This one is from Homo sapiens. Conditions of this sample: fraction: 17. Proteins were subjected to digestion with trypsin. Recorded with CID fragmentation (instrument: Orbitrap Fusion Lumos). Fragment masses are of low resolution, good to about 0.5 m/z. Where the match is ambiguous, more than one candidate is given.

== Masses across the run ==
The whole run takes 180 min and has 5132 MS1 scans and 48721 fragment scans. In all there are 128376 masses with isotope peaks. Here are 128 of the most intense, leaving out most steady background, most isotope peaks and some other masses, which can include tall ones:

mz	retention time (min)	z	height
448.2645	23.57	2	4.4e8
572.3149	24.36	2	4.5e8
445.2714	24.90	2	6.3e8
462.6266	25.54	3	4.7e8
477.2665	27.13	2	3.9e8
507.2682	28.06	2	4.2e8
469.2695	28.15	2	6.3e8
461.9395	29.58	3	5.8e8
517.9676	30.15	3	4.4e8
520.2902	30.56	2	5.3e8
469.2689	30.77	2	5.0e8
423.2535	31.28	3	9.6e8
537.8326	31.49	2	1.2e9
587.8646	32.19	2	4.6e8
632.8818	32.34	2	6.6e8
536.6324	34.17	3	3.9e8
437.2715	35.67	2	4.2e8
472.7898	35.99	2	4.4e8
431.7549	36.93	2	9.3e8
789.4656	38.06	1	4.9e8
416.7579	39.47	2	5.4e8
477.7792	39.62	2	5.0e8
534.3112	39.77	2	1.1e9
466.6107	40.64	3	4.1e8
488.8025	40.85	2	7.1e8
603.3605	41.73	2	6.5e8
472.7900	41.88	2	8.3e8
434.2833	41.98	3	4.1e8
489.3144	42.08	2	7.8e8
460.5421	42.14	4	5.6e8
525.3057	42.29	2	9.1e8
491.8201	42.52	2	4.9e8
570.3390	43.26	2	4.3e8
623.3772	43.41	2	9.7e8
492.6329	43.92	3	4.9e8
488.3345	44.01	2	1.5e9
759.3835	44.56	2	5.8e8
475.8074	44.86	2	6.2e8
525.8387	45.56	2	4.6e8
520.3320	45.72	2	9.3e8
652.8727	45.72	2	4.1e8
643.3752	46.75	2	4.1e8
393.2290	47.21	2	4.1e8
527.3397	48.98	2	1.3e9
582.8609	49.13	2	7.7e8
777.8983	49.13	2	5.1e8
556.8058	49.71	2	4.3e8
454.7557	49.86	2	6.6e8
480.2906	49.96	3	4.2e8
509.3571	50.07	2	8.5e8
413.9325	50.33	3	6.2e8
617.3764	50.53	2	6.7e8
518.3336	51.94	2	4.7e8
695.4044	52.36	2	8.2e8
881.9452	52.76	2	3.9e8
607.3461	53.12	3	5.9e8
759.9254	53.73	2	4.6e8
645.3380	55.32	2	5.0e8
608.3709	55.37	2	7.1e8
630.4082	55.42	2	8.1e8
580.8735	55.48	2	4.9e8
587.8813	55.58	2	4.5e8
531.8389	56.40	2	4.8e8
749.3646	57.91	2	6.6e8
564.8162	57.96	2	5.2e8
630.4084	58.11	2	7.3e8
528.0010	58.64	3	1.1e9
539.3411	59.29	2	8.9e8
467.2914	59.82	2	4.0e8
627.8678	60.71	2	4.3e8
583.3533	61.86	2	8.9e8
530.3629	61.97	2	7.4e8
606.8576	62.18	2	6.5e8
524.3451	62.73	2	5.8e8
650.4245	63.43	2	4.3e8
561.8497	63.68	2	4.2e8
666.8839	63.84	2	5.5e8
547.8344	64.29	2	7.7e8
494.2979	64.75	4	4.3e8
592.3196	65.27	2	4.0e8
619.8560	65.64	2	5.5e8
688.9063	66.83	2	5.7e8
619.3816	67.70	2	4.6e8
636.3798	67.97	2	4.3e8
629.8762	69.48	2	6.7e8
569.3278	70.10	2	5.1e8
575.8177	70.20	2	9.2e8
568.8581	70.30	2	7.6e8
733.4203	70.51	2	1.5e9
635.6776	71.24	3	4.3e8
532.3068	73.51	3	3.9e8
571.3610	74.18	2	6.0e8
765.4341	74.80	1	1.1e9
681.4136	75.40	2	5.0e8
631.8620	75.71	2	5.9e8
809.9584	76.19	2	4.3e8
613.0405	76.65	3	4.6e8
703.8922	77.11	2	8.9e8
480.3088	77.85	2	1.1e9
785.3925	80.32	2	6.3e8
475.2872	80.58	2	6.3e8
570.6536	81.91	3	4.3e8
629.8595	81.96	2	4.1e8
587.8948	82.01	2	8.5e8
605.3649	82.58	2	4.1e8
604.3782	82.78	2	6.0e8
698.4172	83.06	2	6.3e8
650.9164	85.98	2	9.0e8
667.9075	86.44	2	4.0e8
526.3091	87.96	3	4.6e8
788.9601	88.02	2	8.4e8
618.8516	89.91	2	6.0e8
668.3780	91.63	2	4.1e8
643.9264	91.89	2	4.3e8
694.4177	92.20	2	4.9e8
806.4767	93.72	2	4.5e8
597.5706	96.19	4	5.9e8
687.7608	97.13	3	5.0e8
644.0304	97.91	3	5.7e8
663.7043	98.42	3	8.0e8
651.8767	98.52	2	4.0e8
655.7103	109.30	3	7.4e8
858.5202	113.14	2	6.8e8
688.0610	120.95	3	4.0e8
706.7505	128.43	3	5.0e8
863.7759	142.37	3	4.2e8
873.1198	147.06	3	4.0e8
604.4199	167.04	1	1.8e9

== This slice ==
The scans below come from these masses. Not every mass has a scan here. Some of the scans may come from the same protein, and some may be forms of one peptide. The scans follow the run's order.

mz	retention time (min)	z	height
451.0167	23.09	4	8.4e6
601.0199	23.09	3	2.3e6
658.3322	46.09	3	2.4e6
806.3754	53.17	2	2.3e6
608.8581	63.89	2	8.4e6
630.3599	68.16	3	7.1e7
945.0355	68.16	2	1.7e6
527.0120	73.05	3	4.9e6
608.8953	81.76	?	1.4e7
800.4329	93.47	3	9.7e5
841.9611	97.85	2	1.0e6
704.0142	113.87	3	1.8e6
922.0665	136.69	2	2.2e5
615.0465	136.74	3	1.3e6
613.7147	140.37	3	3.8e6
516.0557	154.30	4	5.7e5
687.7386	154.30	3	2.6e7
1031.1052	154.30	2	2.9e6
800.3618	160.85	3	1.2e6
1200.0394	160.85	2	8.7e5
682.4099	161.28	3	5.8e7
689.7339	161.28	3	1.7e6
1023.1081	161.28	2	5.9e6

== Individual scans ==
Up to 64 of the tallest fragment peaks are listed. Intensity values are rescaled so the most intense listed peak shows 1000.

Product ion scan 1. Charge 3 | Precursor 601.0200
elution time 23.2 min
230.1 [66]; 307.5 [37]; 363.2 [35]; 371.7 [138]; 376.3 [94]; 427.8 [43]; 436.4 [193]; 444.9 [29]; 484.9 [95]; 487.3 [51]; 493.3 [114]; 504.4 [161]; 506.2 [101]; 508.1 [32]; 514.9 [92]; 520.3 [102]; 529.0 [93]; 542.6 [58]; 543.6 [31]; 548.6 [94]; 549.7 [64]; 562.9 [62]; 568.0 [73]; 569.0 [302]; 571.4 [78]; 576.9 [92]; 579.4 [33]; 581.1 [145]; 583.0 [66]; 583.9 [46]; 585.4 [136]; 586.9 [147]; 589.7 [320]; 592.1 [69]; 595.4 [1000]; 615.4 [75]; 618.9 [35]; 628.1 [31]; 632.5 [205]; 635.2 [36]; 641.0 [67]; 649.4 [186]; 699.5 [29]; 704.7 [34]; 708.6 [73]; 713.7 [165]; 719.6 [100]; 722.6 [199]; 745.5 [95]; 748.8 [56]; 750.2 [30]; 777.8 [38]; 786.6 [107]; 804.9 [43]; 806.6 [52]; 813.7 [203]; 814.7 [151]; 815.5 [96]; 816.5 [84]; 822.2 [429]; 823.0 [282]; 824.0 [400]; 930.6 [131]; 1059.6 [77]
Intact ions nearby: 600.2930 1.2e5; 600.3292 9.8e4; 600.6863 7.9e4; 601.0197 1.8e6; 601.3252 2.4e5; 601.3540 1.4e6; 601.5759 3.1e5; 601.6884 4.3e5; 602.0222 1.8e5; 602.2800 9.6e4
Fragment matches: 371.7 -> b(4)^2, 376.3 -> y(1), 436.4 -> b(5)^2, 493.3 -> b(6)^2, 504.4 -> y(2), 529.0 -> b(7)^2, 585.4 -> b(8)^2 or a(3), 615.4 -> y(3)-NH3, 632.5 -> y(3), 649.4 -> b(9)^2, 708.6 -> y(10)^2, 713.7 -> b(10)^2, 745.5 -> y(4), 930.6 -> y(6), 1059.6 -> y(7)
Call: (tmt)-RRAEENALQQK(tmt) (high, 99%)

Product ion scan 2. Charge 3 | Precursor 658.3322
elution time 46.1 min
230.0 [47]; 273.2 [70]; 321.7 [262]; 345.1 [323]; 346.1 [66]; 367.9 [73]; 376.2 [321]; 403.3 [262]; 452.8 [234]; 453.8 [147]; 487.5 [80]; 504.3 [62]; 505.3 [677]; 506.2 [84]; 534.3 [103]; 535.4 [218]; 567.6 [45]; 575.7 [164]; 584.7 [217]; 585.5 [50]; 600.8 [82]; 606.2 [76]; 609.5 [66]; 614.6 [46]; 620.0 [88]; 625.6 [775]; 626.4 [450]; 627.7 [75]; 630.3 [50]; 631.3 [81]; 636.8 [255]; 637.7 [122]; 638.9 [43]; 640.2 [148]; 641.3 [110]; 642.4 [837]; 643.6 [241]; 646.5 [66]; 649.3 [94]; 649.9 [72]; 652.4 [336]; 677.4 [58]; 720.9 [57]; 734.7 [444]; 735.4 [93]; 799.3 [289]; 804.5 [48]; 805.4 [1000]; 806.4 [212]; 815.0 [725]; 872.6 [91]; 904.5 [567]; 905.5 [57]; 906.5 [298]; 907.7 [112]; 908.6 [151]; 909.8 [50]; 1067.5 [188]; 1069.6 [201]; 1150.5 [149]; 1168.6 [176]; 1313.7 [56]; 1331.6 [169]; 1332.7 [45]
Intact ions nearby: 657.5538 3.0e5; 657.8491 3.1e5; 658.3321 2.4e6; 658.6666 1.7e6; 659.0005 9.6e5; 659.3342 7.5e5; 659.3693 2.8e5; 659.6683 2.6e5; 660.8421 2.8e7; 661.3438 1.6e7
Fragment matches: 321.7 -> y(3)^2, 345.1 -> b(1), 376.2 -> y(1), 403.3 -> b(6)^2 or y(4)^2, 452.8 -> b(7)^2, 505.3 -> y(2), 506.2 -> y(2)+i, 534.3 -> b(8)^2, 535.4 -> y(6)^2, 575.7 -> b(9)-H2O^2 or y(7)-H2O^2, 584.7 -> b(9)^2 or y(7)^2, 606.2 -> b(3), 642.4 -> y(3), 643.6 -> y(3)+i, 649.3 -> y(9)^2 or a(4), 652.4 -> precursor-H2O^3, 677.4 -> b(4), 734.7 -> b(11)^2 or y(11)^2, 799.3 -> b(12)^2, 805.4 -> y(4) or b(6), 815.0 -> y(12)^2, 904.5 -> b(7), 905.5 -> b(7)+i, 906.5 -> y(5), 907.7 -> y(5)+i, 1067.5 -> b(8), 1069.6 -> y(6), 1168.6 -> y(7) or b(9), 1313.7 -> b(10)-H2O, 1331.6 -> b(10), 1332.7 -> b(10)+i
Call: (tmt)-N(deam)C(cam)TAGAVYTYHEK(tmt) (medium, 80%); other (very low, 20%)

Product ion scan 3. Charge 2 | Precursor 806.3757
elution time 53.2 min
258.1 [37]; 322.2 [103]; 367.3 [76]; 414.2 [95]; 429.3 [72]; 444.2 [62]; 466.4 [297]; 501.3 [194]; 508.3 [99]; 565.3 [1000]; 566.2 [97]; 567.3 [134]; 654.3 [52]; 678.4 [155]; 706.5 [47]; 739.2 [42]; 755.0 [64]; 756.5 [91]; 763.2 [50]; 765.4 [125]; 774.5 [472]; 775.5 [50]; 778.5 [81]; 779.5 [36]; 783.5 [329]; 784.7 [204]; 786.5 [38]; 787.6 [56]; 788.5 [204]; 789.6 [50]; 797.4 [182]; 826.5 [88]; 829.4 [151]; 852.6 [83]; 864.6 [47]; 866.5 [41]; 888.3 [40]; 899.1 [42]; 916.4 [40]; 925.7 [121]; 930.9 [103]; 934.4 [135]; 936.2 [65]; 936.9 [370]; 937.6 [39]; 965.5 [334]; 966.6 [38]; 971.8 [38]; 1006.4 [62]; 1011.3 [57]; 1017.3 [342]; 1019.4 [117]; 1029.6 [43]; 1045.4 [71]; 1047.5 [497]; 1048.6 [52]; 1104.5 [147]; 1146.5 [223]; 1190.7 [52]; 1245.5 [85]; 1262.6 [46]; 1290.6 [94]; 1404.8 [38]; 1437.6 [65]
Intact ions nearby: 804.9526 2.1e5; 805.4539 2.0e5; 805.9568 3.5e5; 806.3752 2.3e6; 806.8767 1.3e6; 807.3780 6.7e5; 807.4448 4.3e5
Fragment matches: 322.2 -> y(2), 367.3 -> b(1), 466.4 -> b(2), 508.3 -> y(3), 565.3 -> y(4), 566.2 -> y(4)+i, 567.3 -> b(3), 654.3 -> b(4), 678.4 -> y(5), 765.4 -> b(5)-H2O, 783.5 -> b(5), 797.4 -> precursor-H2O^2, 829.4 -> y(6), 916.4 -> b(6)-H2O, 934.4 -> b(6), 1029.6 -> b(7)-H2O, 1045.4 -> y(8), 1047.5 -> b(7), 1048.6 -> b(7)+i, 1104.5 -> b(8), 1146.5 -> y(9), 1245.5 -> y(10), 1262.6 -> a(9), 1290.6 -> b(9), 1437.6 -> b(10)
Call: (tmt)-HVTSEC(triox)LGWM(ox)R (fairly high, 90%)

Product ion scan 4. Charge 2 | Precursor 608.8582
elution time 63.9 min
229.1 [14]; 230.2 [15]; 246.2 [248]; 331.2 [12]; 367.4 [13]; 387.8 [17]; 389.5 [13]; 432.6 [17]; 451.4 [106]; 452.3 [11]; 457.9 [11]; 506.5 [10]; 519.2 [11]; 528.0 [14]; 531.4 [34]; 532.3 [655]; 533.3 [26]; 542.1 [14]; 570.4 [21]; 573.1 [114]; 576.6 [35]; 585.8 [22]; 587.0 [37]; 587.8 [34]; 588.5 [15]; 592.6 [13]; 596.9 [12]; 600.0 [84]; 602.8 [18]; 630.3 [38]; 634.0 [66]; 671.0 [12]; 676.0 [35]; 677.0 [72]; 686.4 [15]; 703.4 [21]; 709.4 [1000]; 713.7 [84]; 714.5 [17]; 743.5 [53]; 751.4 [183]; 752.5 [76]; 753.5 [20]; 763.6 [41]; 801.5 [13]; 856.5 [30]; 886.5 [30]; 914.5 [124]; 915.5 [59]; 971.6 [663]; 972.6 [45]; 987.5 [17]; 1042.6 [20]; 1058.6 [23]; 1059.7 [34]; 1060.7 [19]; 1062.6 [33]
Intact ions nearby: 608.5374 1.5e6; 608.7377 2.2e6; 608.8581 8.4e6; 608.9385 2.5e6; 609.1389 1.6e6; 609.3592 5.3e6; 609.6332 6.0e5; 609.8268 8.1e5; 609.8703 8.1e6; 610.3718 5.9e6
Fragment matches: 246.2 -> y(2), 531.4 -> b(3), 570.4 -> y(5)-NH3, 600.0 -> precursor-H2O^2, 630.3 -> b(4), 743.5 -> b(5), 856.5 -> b(6), 886.5 -> y(8), 971.6 -> b(7), 972.6 -> b(7)+i
Call: (tmt)-TAEVLLDAR (high, 99%)

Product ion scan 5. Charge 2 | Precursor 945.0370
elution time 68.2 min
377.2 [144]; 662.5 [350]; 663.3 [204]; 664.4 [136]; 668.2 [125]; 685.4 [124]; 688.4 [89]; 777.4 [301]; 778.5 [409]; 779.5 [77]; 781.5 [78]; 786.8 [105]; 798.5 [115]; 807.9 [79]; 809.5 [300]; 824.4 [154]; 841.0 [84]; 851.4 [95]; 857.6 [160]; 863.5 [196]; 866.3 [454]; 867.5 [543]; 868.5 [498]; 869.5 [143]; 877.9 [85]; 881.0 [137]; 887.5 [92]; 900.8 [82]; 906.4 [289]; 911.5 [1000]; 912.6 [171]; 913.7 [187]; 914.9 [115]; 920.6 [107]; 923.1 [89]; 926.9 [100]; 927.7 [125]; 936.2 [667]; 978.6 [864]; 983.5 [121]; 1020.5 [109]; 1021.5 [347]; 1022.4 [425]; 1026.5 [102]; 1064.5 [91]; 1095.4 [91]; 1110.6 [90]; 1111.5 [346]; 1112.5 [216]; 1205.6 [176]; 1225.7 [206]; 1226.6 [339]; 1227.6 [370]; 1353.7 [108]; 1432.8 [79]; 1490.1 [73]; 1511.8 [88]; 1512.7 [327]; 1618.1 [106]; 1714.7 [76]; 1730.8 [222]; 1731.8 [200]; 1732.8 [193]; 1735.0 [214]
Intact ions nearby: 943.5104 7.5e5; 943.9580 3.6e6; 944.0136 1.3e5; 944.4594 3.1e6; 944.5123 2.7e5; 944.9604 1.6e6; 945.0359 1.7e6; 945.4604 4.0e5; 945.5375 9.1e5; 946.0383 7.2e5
Fragment matches: 377.2 -> b(1), 685.4 -> y(6), 781.5 -> y(7)-NH3, 798.5 -> y(7), 809.5 -> b(10)^2, 863.5 -> b(3), 911.5 -> y(8), 912.6 -> y(8)+i, 936.2 -> precursor-H2O^2, 978.6 -> b(4), 1026.5 -> y(9), 1432.8 -> b(8), 1490.1 -> b(9), 1512.7 -> y(11), 1618.1 -> b(10), 1714.7 -> b(11)
Call: (tmt)-FK(tmt)EDLLNNGQPR (high, 99%)

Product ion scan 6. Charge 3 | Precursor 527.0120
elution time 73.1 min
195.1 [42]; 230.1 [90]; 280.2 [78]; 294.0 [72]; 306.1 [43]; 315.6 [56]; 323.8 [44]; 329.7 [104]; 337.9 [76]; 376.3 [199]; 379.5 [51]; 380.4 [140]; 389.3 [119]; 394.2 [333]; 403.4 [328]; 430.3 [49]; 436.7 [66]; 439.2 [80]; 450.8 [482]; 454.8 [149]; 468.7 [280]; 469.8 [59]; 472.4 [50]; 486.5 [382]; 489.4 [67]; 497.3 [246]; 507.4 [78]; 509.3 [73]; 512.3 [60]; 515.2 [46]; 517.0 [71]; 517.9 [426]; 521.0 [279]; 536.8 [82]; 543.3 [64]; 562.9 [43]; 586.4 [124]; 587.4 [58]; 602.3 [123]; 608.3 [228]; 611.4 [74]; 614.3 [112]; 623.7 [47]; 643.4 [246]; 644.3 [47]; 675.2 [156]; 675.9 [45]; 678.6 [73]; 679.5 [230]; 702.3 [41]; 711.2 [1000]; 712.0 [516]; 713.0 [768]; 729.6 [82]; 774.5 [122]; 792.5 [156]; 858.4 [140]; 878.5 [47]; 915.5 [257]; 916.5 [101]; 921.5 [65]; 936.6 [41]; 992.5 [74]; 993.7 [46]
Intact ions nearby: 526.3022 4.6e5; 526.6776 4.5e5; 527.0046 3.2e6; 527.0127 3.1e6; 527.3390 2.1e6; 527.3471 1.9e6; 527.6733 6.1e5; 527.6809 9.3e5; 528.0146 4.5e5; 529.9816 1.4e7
Fragment matches: 337.9 -> b(2)^2, 376.3 -> y(1), 394.2 -> b(3)^2, 450.8 -> b(4)^2, 486.5 -> b(5)^2, 489.4 -> y(2)-H2O, 497.3 -> y(7)^2, 507.4 -> y(2), 521.0 -> precursor-H2O^3, 536.8 -> b(6)^2, 602.3 -> b(7)^2, 608.3 -> y(3), 679.5 -> y(4), 774.5 -> y(5)-H2O, 792.5 -> y(5), 992.5 -> y(7), 993.7 -> y(7)+i
Call: (tmt)-K(tmt)SLLATMK(tmt) (high, 99%)

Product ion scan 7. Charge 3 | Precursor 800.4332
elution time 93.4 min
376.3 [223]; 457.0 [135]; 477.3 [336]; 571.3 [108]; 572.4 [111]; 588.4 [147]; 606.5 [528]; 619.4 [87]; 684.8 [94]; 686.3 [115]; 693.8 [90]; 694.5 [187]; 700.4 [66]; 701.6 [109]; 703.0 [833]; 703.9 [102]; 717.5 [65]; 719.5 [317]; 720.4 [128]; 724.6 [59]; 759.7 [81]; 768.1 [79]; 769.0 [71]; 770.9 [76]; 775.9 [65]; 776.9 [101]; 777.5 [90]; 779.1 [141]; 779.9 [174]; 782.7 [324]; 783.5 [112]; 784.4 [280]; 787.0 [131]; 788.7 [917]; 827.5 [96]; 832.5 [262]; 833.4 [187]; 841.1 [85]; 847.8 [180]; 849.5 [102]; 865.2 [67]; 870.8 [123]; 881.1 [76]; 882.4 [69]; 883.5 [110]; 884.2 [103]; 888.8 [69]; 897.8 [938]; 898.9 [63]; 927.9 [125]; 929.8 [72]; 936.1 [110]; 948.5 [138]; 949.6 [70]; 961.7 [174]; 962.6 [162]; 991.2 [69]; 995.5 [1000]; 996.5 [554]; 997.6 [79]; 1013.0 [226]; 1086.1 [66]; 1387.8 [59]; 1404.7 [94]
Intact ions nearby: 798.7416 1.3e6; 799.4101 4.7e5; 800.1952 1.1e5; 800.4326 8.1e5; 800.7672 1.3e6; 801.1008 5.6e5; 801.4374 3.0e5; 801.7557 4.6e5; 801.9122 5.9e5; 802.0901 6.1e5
Fragment matches: 376.3 -> y(1), 477.3 -> y(2), 588.4 -> y(3)-H2O, 606.5 -> y(3), 701.6 -> y(4)-H2O or b(5)-H2O, 703.0 -> y(11)^2, 717.5 -> b(12)-H2O^2, 719.5 -> y(4) or b(5), 768.1 -> b(13)-H2O^2, 776.9 -> b(13)^2, 784.4 -> y(12)^2, 832.5 -> b(6), 841.1 -> b(14)^2 or y(13)^2, 897.8 -> b(15)^2, 927.9 -> y(15)^2, 948.5 -> y(6), 949.6 -> y(6)+i, 995.5 -> b(7), 996.5 -> b(7)+i, 1013.0 -> b(17)^2, 1387.8 -> y(11)-NH3, 1404.7 -> y(11)
Call: (tmt)-FPASSLYPSGSQTQIETK(tmt) (high, 99%)

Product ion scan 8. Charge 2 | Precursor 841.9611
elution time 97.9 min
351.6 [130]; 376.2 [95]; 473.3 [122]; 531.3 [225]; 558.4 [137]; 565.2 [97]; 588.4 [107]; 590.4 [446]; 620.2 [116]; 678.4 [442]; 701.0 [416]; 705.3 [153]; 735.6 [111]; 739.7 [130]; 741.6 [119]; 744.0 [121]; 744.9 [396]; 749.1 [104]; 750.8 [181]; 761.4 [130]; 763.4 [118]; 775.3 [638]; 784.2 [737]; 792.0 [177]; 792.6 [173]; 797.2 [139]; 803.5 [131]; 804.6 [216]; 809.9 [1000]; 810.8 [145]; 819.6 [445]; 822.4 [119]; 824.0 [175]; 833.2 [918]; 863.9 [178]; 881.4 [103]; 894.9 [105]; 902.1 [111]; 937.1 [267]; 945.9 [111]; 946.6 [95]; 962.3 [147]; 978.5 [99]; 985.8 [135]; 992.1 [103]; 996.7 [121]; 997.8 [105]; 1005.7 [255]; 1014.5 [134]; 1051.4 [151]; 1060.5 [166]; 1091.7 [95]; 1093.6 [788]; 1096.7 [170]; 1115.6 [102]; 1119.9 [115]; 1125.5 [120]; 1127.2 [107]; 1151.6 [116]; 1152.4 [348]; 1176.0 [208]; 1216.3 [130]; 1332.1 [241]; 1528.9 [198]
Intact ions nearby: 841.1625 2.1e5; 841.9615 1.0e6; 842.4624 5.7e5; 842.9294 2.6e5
Fragment matches: none made
Call: not identified

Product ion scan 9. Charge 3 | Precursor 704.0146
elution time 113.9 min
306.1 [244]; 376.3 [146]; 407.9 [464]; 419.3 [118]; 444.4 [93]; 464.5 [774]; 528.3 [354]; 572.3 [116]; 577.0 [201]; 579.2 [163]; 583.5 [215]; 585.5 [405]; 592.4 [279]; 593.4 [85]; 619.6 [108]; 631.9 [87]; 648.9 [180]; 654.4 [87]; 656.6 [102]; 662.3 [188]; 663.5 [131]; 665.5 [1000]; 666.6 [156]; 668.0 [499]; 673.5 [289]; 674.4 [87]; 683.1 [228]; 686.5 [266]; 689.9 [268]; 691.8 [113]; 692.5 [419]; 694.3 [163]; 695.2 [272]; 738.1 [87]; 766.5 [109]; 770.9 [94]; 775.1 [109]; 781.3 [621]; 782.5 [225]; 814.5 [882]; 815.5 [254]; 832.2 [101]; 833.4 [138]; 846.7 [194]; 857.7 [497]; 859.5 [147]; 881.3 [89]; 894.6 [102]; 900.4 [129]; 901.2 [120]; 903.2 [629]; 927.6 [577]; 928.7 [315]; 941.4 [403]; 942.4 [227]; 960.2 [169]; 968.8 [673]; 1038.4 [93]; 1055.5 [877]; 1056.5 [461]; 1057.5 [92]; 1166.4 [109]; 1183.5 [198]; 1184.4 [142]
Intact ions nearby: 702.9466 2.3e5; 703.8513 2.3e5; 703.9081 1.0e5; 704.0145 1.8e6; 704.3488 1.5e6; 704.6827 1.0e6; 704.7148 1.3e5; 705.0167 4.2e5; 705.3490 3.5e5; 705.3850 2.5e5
Fragment matches: 306.1 -> y(2), 419.3 -> y(3), 444.4 -> b(2), 464.5 -> b(6)^2, 528.3 -> y(8)^2 or b(7)^2, 572.3 -> b(3), 579.2 -> y(4), 585.5 -> b(8)^2, 592.4 -> y(9)^2, 648.9 -> y(10)^2, 656.6 -> b(9)-H2O^2, 665.5 -> b(9)^2, 694.3 -> y(5), 766.5 -> b(11)^2, 781.3 -> y(6), 782.5 -> y(6)+i, 814.5 -> b(5), 815.5 -> b(5)+i, 846.7 -> b(12)^2, 903.2 -> b(13)^2, 927.6 -> b(6), 928.7 -> b(6)+i, 941.4 -> y(7), 942.4 -> y(7)+i, 968.8 -> b(14)^2, 1038.4 -> y(8)-NH3, 1055.5 -> y(8), 1056.5 -> y(8)+i, 1183.5 -> y(9), 1184.4 -> y(9)+i
Call: (tmt)-TIQELLQNC(cam)SDC(cam)LMR (high, 99%)

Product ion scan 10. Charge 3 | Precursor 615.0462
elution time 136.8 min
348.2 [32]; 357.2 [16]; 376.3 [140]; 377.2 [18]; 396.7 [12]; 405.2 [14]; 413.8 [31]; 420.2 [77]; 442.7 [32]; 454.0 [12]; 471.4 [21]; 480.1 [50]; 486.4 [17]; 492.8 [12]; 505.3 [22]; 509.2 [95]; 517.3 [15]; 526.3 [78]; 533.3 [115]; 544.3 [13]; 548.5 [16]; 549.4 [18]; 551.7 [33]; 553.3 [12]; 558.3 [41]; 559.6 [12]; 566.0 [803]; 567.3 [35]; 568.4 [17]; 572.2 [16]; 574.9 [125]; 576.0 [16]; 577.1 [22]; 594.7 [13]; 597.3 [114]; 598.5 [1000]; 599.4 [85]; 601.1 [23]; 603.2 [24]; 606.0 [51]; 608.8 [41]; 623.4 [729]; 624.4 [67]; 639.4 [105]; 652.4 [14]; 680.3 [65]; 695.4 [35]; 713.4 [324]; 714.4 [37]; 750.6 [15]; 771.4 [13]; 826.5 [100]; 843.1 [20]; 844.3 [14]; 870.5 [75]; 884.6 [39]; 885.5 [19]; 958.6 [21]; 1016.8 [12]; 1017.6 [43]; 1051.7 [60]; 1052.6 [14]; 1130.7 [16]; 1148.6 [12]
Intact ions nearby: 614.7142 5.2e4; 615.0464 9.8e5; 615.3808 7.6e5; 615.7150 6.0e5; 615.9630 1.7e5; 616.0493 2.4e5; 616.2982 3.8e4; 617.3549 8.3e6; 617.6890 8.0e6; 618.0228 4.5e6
Fragment matches: 376.3 -> y(1), 377.2 -> y(1)+i, 413.8 -> y(4)^2, 471.4 -> a(3), 509.2 -> b(8)^2, 526.3 -> y(6)^2, 566.0 -> b(9)^2, 574.9 -> y(7)^2, 598.5 -> b(4), 599.4 -> b(4)+i, 623.4 -> y(8)^2, 639.4 -> b(10)^2, 713.4 -> y(3), 714.4 -> y(3)+i, 826.5 -> y(4), 1017.6 -> b(8), 1051.7 -> y(6), 1052.6 -> y(6)+i
Call: (tmt)-VLGVPPPQIFW(kyn)K(tmt) (fairly high, 90%)

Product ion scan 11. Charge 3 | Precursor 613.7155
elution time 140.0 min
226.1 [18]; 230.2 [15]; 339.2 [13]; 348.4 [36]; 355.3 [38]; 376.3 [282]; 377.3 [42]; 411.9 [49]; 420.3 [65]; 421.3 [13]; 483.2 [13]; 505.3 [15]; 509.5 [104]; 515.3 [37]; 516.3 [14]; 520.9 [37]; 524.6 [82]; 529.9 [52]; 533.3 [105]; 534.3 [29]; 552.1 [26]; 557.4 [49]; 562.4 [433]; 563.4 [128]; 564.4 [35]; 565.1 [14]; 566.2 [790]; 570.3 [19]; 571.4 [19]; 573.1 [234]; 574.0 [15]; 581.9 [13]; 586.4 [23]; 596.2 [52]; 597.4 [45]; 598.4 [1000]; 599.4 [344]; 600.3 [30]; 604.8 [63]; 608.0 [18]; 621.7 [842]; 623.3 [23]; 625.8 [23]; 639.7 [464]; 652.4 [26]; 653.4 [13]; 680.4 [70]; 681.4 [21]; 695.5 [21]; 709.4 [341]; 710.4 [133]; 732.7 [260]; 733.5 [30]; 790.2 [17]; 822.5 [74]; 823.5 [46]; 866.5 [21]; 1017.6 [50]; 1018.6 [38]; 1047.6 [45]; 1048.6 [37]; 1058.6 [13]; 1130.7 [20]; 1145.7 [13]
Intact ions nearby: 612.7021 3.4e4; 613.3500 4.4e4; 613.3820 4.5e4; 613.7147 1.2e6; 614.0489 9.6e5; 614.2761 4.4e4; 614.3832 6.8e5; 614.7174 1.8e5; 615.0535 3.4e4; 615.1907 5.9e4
Relative to scan 10, this peptide measures about 3.99 Da lighter. Shared peaks include that scan's b(4), b(8), b(8)^2, b(9)^2, b(10)^2 and y(1). Moved by the same mass, divided by the ion's charge: that scan's y(3) to 709.4, y(4) to 822.5, y(4)^2 to 411.9, y(6) to 1047.6, y(6)^2 to 524.6.
Fragment matches: 355.3 -> y(3)^2, 376.3 -> y(1), 377.3 -> y(1)+i, 411.9 -> y(4)^2, 509.5 -> b(8)^2, 524.6 -> y(6)^2, 562.4 -> y(2), 563.4 -> y(2)+i, 566.2 -> b(9)^2, 573.1 -> y(7)^2, 598.4 -> b(4), 599.4 -> b(4)+i, 621.7 -> y(8)^2, 639.7 -> b(10)^2, 695.5 -> b(5), 709.4 -> y(3), 710.4 -> y(3)+i, 732.7 -> b(11)^2, 822.5 -> y(4), 823.5 -> y(4)+i, 1017.6 -> b(8), 1018.6 -> b(8)+i, 1047.6 -> y(6), 1048.6 -> y(6)+i, 1130.7 -> b(9)
Call: (tmt)-VLGVPPPQIFWK(tmt) (high, 99%)

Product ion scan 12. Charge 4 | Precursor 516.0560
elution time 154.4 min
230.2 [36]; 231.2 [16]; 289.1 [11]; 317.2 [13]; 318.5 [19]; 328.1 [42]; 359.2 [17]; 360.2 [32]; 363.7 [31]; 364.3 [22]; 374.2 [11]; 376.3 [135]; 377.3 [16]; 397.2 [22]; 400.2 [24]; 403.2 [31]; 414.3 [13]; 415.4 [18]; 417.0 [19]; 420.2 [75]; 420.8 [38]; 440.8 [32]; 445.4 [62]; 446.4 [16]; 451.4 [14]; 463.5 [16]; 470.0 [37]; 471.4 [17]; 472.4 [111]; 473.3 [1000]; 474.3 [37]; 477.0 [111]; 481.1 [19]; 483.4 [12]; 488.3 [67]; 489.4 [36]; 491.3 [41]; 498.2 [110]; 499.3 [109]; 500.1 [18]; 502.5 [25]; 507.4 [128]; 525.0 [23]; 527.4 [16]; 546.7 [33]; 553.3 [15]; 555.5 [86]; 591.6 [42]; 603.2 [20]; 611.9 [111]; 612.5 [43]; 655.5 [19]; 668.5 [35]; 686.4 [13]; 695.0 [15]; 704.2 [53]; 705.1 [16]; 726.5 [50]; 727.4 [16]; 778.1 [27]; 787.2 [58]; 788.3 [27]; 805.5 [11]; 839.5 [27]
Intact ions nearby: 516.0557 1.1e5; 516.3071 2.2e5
Fragment matches: 376.3 -> y(1), 377.3 -> y(1)+i, 472.4 -> y(2)-NH3, 477.0 -> b(7)^2, 555.5 -> y(7)^2, 611.9 -> y(8)^2, 668.5 -> y(9)^2, 726.5 -> b(5), 727.4 -> b(5)+i, 839.5 -> b(6)
Call: (tmt)-ALLQAILQTEDM(ox)LK(tmt) (high, 99%)

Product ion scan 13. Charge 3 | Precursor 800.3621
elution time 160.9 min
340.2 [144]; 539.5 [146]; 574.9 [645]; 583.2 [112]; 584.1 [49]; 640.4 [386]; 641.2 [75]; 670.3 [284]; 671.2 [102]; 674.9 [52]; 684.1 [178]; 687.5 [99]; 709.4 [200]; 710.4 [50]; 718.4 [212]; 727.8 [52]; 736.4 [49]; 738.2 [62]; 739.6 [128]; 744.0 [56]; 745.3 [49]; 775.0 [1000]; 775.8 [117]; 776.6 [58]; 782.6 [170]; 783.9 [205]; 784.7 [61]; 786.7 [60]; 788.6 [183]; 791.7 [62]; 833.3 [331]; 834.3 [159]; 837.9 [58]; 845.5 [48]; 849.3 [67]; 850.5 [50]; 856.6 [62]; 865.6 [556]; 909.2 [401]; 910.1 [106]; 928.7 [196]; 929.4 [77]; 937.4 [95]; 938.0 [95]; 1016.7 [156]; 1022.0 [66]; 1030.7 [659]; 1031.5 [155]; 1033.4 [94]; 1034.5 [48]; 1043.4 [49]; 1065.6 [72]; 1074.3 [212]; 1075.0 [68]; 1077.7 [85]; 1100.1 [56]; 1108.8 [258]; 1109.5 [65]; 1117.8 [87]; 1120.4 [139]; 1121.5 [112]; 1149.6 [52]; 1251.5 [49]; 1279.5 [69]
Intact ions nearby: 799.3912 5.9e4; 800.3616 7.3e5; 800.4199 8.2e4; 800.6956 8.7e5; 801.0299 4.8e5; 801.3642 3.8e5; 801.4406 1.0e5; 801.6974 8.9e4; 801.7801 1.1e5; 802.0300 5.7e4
Fragment matches: 340.2 -> y(3), 539.5 -> b(7)^2, 574.9 -> b(8)^2, 583.2 -> y(5), 584.1 -> y(5)+i, 640.4 -> b(9)^2, 670.3 -> y(6), 671.2 -> y(6)+i, 674.9 -> b(10)-H2O^2, 684.1 -> b(10)^2, 718.4 -> b(4)-H2O or b(11)-H2O^2, 736.4 -> b(4), 775.0 -> b(12)-H2O^2, 783.9 -> b(12)^2, 833.3 -> y(7), 834.3 -> y(7)+i, 849.3 -> b(5), 856.6 -> b(13)-H2O^2, 865.6 -> b(13)^2, 909.2 -> b(14)^2, 928.7 -> b(15)-H2O^2, 937.4 -> b(15)^2, 1030.7 -> b(16)^2, 1033.4 -> y(9), 1034.5 -> y(9)+i, 1074.3 -> b(17)^2, 1077.7 -> b(7), 1117.8 -> b(18)^2, 1120.4 -> y(10), 1121.5 -> y(10)+i, 1251.5 -> y(11), 1279.5 -> b(9)
Call: (tmt)-EDDFLNNAMSSLYSGWSSF (fairly high, 90%)

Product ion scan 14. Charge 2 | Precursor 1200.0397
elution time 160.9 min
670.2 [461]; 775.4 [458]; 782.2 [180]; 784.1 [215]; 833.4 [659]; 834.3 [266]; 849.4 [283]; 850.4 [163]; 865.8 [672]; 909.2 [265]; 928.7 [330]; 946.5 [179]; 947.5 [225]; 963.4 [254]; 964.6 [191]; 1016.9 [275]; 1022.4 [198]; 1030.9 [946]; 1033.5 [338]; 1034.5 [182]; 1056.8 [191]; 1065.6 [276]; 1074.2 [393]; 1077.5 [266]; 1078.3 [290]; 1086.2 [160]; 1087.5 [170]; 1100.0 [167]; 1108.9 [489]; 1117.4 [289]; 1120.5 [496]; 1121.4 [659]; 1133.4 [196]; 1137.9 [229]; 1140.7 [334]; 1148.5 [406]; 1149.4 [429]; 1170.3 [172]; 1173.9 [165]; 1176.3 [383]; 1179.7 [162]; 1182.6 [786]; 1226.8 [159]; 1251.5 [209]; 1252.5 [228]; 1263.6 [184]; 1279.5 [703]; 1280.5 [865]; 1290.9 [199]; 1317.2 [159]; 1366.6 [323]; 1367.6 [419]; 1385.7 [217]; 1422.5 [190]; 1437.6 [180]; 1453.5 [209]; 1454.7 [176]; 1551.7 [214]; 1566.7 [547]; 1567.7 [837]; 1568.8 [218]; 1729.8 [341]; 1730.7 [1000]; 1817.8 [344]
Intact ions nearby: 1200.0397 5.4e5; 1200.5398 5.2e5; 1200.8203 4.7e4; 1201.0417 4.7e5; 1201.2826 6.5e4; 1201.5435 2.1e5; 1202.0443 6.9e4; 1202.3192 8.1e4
Same neutral mass as scan 13, in a different charge state and at about the same time. The peaks in common include that scan's b(5), b(7), b(9), y(6), y(7), y(9), y(10) and y(11).
Fragment matches: 670.2 -> y(6), 833.4 -> y(7), 834.3 -> y(7)+i, 849.4 -> b(5), 850.4 -> b(5)+i, 946.5 -> b(6)-NH3 or y(8), 963.4 -> b(6), 1033.5 -> y(9), 1034.5 -> y(9)+i, 1077.5 -> b(7), 1120.5 -> y(10), 1148.5 -> b(8), 1251.5 -> y(11), 1279.5 -> b(9), 1366.6 -> b(10), 1453.5 -> b(11), 1454.7 -> b(11)+i, 1566.7 -> b(12), 1729.8 -> b(13)
Call: (tmt)-EDDFLNNAMSSLYSGWSSF (high, 99%)

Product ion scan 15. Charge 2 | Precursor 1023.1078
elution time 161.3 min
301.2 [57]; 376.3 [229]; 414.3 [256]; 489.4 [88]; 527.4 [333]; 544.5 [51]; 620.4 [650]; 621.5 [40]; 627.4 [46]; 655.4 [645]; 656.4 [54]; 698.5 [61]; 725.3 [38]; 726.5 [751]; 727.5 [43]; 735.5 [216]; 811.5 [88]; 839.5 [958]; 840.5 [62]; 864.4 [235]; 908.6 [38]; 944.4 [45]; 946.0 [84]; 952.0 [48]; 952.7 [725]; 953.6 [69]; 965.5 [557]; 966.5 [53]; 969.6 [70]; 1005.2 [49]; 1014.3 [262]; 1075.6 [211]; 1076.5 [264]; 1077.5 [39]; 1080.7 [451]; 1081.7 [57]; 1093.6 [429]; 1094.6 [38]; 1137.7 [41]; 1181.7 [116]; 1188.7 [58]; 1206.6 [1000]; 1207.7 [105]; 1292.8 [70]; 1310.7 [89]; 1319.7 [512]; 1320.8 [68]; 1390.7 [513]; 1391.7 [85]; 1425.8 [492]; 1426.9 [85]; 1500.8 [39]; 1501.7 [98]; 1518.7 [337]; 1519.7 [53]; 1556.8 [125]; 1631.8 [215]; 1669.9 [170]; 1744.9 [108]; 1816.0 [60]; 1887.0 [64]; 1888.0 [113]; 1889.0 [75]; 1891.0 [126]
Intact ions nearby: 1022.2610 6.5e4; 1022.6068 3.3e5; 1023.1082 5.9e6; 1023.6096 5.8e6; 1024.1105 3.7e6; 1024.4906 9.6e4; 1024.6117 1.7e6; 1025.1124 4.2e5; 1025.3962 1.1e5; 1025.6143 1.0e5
Against scan 12, the neutral mass is about 15.99 Da lighter. Shared peaks include scan 12's b(5), b(6) and y(1).
Fragment matches: 301.2 -> b(1), 376.3 -> y(1), 414.3 -> b(2), 489.4 -> y(2), 527.4 -> b(3), 620.4 -> y(3), 621.5 -> y(3)+i, 627.4 -> a(4), 655.4 -> b(4), 656.4 -> b(4)+i, 698.5 -> a(5), 726.5 -> b(5), 727.5 -> b(5)+i, 735.5 -> y(4), 811.5 -> a(6), 839.5 -> b(6), 840.5 -> b(6)+i, 864.4 -> y(5), 952.7 -> b(7), 953.6 -> b(7)+i, 965.5 -> y(6), 966.5 -> y(6)+i, 1014.3 -> precursor-H2O^2, 1075.6 -> y(7)-H2O, 1076.5 -> y(7)-NH3, 1077.5 -> y(7)-NH3+i, 1080.7 -> b(8), 1081.7 -> b(8)+i, 1093.6 -> y(7), 1094.6 -> y(7)+i, 1181.7 -> b(9), 1188.7 -> y(8)-H2O, 1206.6 -> y(8), 1207.7 -> y(8)+i, 1292.8 -> b(10)-H2O, 1310.7 -> b(10), 1319.7 -> y(9), 1320.8 -> y(9)+i, 1390.7 -> y(10), 1391.7 -> y(10)+i, 1425.8 -> b(11), 1426.9 -> b(11)+i, 1500.8 -> y(11)-H2O, 1501.7 -> y(11)-NH3, 1518.7 -> y(11), 1519.7 -> y(11)+i, 1556.8 -> b(12), 1631.8 -> y(12), 1669.9 -> b(13), 1744.9 -> y(13)
Call: (tmt)-ALLQAILQTEDMLK(tmt) (high, 99%)

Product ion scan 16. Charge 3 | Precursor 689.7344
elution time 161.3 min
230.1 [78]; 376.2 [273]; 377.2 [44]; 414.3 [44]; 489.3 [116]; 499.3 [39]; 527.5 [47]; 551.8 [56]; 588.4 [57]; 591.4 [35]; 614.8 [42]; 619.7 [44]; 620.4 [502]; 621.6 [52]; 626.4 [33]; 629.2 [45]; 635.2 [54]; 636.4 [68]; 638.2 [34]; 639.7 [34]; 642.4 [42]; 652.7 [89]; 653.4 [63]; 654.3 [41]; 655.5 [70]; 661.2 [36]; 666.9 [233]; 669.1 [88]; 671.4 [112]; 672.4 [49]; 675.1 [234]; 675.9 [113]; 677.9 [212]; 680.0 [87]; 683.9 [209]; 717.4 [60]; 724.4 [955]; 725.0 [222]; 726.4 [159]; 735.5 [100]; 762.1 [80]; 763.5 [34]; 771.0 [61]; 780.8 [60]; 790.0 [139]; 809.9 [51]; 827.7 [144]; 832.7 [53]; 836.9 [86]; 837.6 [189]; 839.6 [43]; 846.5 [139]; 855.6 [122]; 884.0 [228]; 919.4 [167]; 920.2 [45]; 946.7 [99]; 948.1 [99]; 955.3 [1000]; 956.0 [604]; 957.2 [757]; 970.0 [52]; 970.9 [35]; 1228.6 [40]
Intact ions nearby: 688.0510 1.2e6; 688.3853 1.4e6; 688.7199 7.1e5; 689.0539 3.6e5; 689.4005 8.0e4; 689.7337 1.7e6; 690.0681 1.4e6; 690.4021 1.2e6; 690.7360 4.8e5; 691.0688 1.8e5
Compared with scan 15, the neutral mass is about 21.98 Da heavier. Recurring here: that scan's b(3), b(4), b(5), b(6), y(1), y(2), y(3) and y(4). Shifted by that mass: scan 15's y(8) to 1228.6.
Fragment matches: 376.2 -> y(1), 377.2 -> y(1)+i, 414.3 -> b(2), 489.3 -> y(2), 499.3 -> a(3), 527.5 -> b(3), 591.4 -> b(9)^2, 614.8 -> y(8)^2, 620.4 -> y(3), 621.6 -> y(3)+i, 655.5 -> b(4), 666.9 -> b(10)^2, 671.4 -> y(9)^2, 683.9 -> precursor-H2O^3, 717.4 -> y(4)-H2O, 724.4 -> b(11)^2, 726.4 -> b(5), 735.5 -> y(4), 762.1 -> y(11)-H2O^2, 771.0 -> y(11)^2, 790.0 -> b(12)^2, 827.7 -> y(12)^2, 837.6 -> b(13)-H2O^2, 839.6 -> b(6), 846.5 -> b(13)^2, 884.0 -> y(13)^2, 1228.6 -> y(8)
Call: (tmt)-ALLQAILQTEDMLK(tmt) + a sodium ion in place of a proton (+21.982 Da) (site open) (fairly high, 90%)

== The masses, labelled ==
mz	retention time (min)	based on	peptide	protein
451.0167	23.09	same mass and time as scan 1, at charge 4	(tmt)-RRAEENALQQK(tmt)	DSP
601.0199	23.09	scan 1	(tmt)-RRAEENALQQK(tmt)	DSP
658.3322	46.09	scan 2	(tmt)-N(deam)C(cam)TAGAVYTYHEK(tmt) (uncertain)	NOSIP, if the peptide is right
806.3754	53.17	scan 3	(tmt)-HVTSEC(triox)LGWM(ox)R	DSP
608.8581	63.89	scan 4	(tmt)-TAEVLLDAR	DST
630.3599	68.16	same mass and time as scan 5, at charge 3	(tmt)-FK(tmt)EDLLNNGQPR	PALLD
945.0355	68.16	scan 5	(tmt)-FK(tmt)EDLLNNGQPR	PALLD
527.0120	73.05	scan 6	(tmt)-K(tmt)SLLATMK(tmt)	DSP
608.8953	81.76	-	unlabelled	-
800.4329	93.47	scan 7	(tmt)-FPASSLYPSGSQTQIETK(tmt)	DST
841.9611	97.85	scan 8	unlabelled	-
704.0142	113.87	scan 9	(tmt)-TIQELLQNC(cam)SDC(cam)LMR	DSP
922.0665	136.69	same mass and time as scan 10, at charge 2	(tmt)-VLGVPPPQIFW(kyn)K(tmt)	PALLD
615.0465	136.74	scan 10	(tmt)-VLGVPPPQIFW(kyn)K(tmt)	PALLD
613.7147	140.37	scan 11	(tmt)-VLGVPPPQIFWK(tmt)	PALLD
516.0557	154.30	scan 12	(tmt)-ALLQAILQTEDM(ox)LK(tmt)	DSP
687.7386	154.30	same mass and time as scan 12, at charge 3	(tmt)-ALLQAILQTEDM(ox)LK(tmt)	DSP
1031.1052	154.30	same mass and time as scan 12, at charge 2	(tmt)-ALLQAILQTEDM(ox)LK(tmt)	DSP
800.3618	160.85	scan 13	(tmt)-EDDFLNNAMSSLYSGWSSF	ARFGAP1
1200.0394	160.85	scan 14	(tmt)-EDDFLNNAMSSLYSGWSSF	ARFGAP1
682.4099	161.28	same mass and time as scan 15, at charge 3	(tmt)-ALLQAILQTEDMLK(tmt)	DSP
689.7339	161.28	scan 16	(tmt)-ALLQAILQTEDMLK(tmt) plus a sodium ion in place of a proton (+21.982 Da), site not determined	DSP
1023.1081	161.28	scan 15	(tmt)-ALLQAILQTEDMLK(tmt)	DSP

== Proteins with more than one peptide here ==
- Scans 1, 3, 6, 9, 12, 15 and 16: 5 peptides of Desmoplakin (DSP, P15924). These scans cover residues 70-84, 186-196, 772-785, 822-829 and 1268-1278 of its 2871 residues.
- Scans 4 and 7: 2 peptides of Dystonin (DST, Q03001). These scans cover residues 4109-4117 and 7124-7141 of its 7570 residues.
- Scans 5, 10 and 11: 2 peptides of Palladin (PALLD, Q8WX93). These scans cover residues 914-925 and 1257-1268 of its 1383 residues.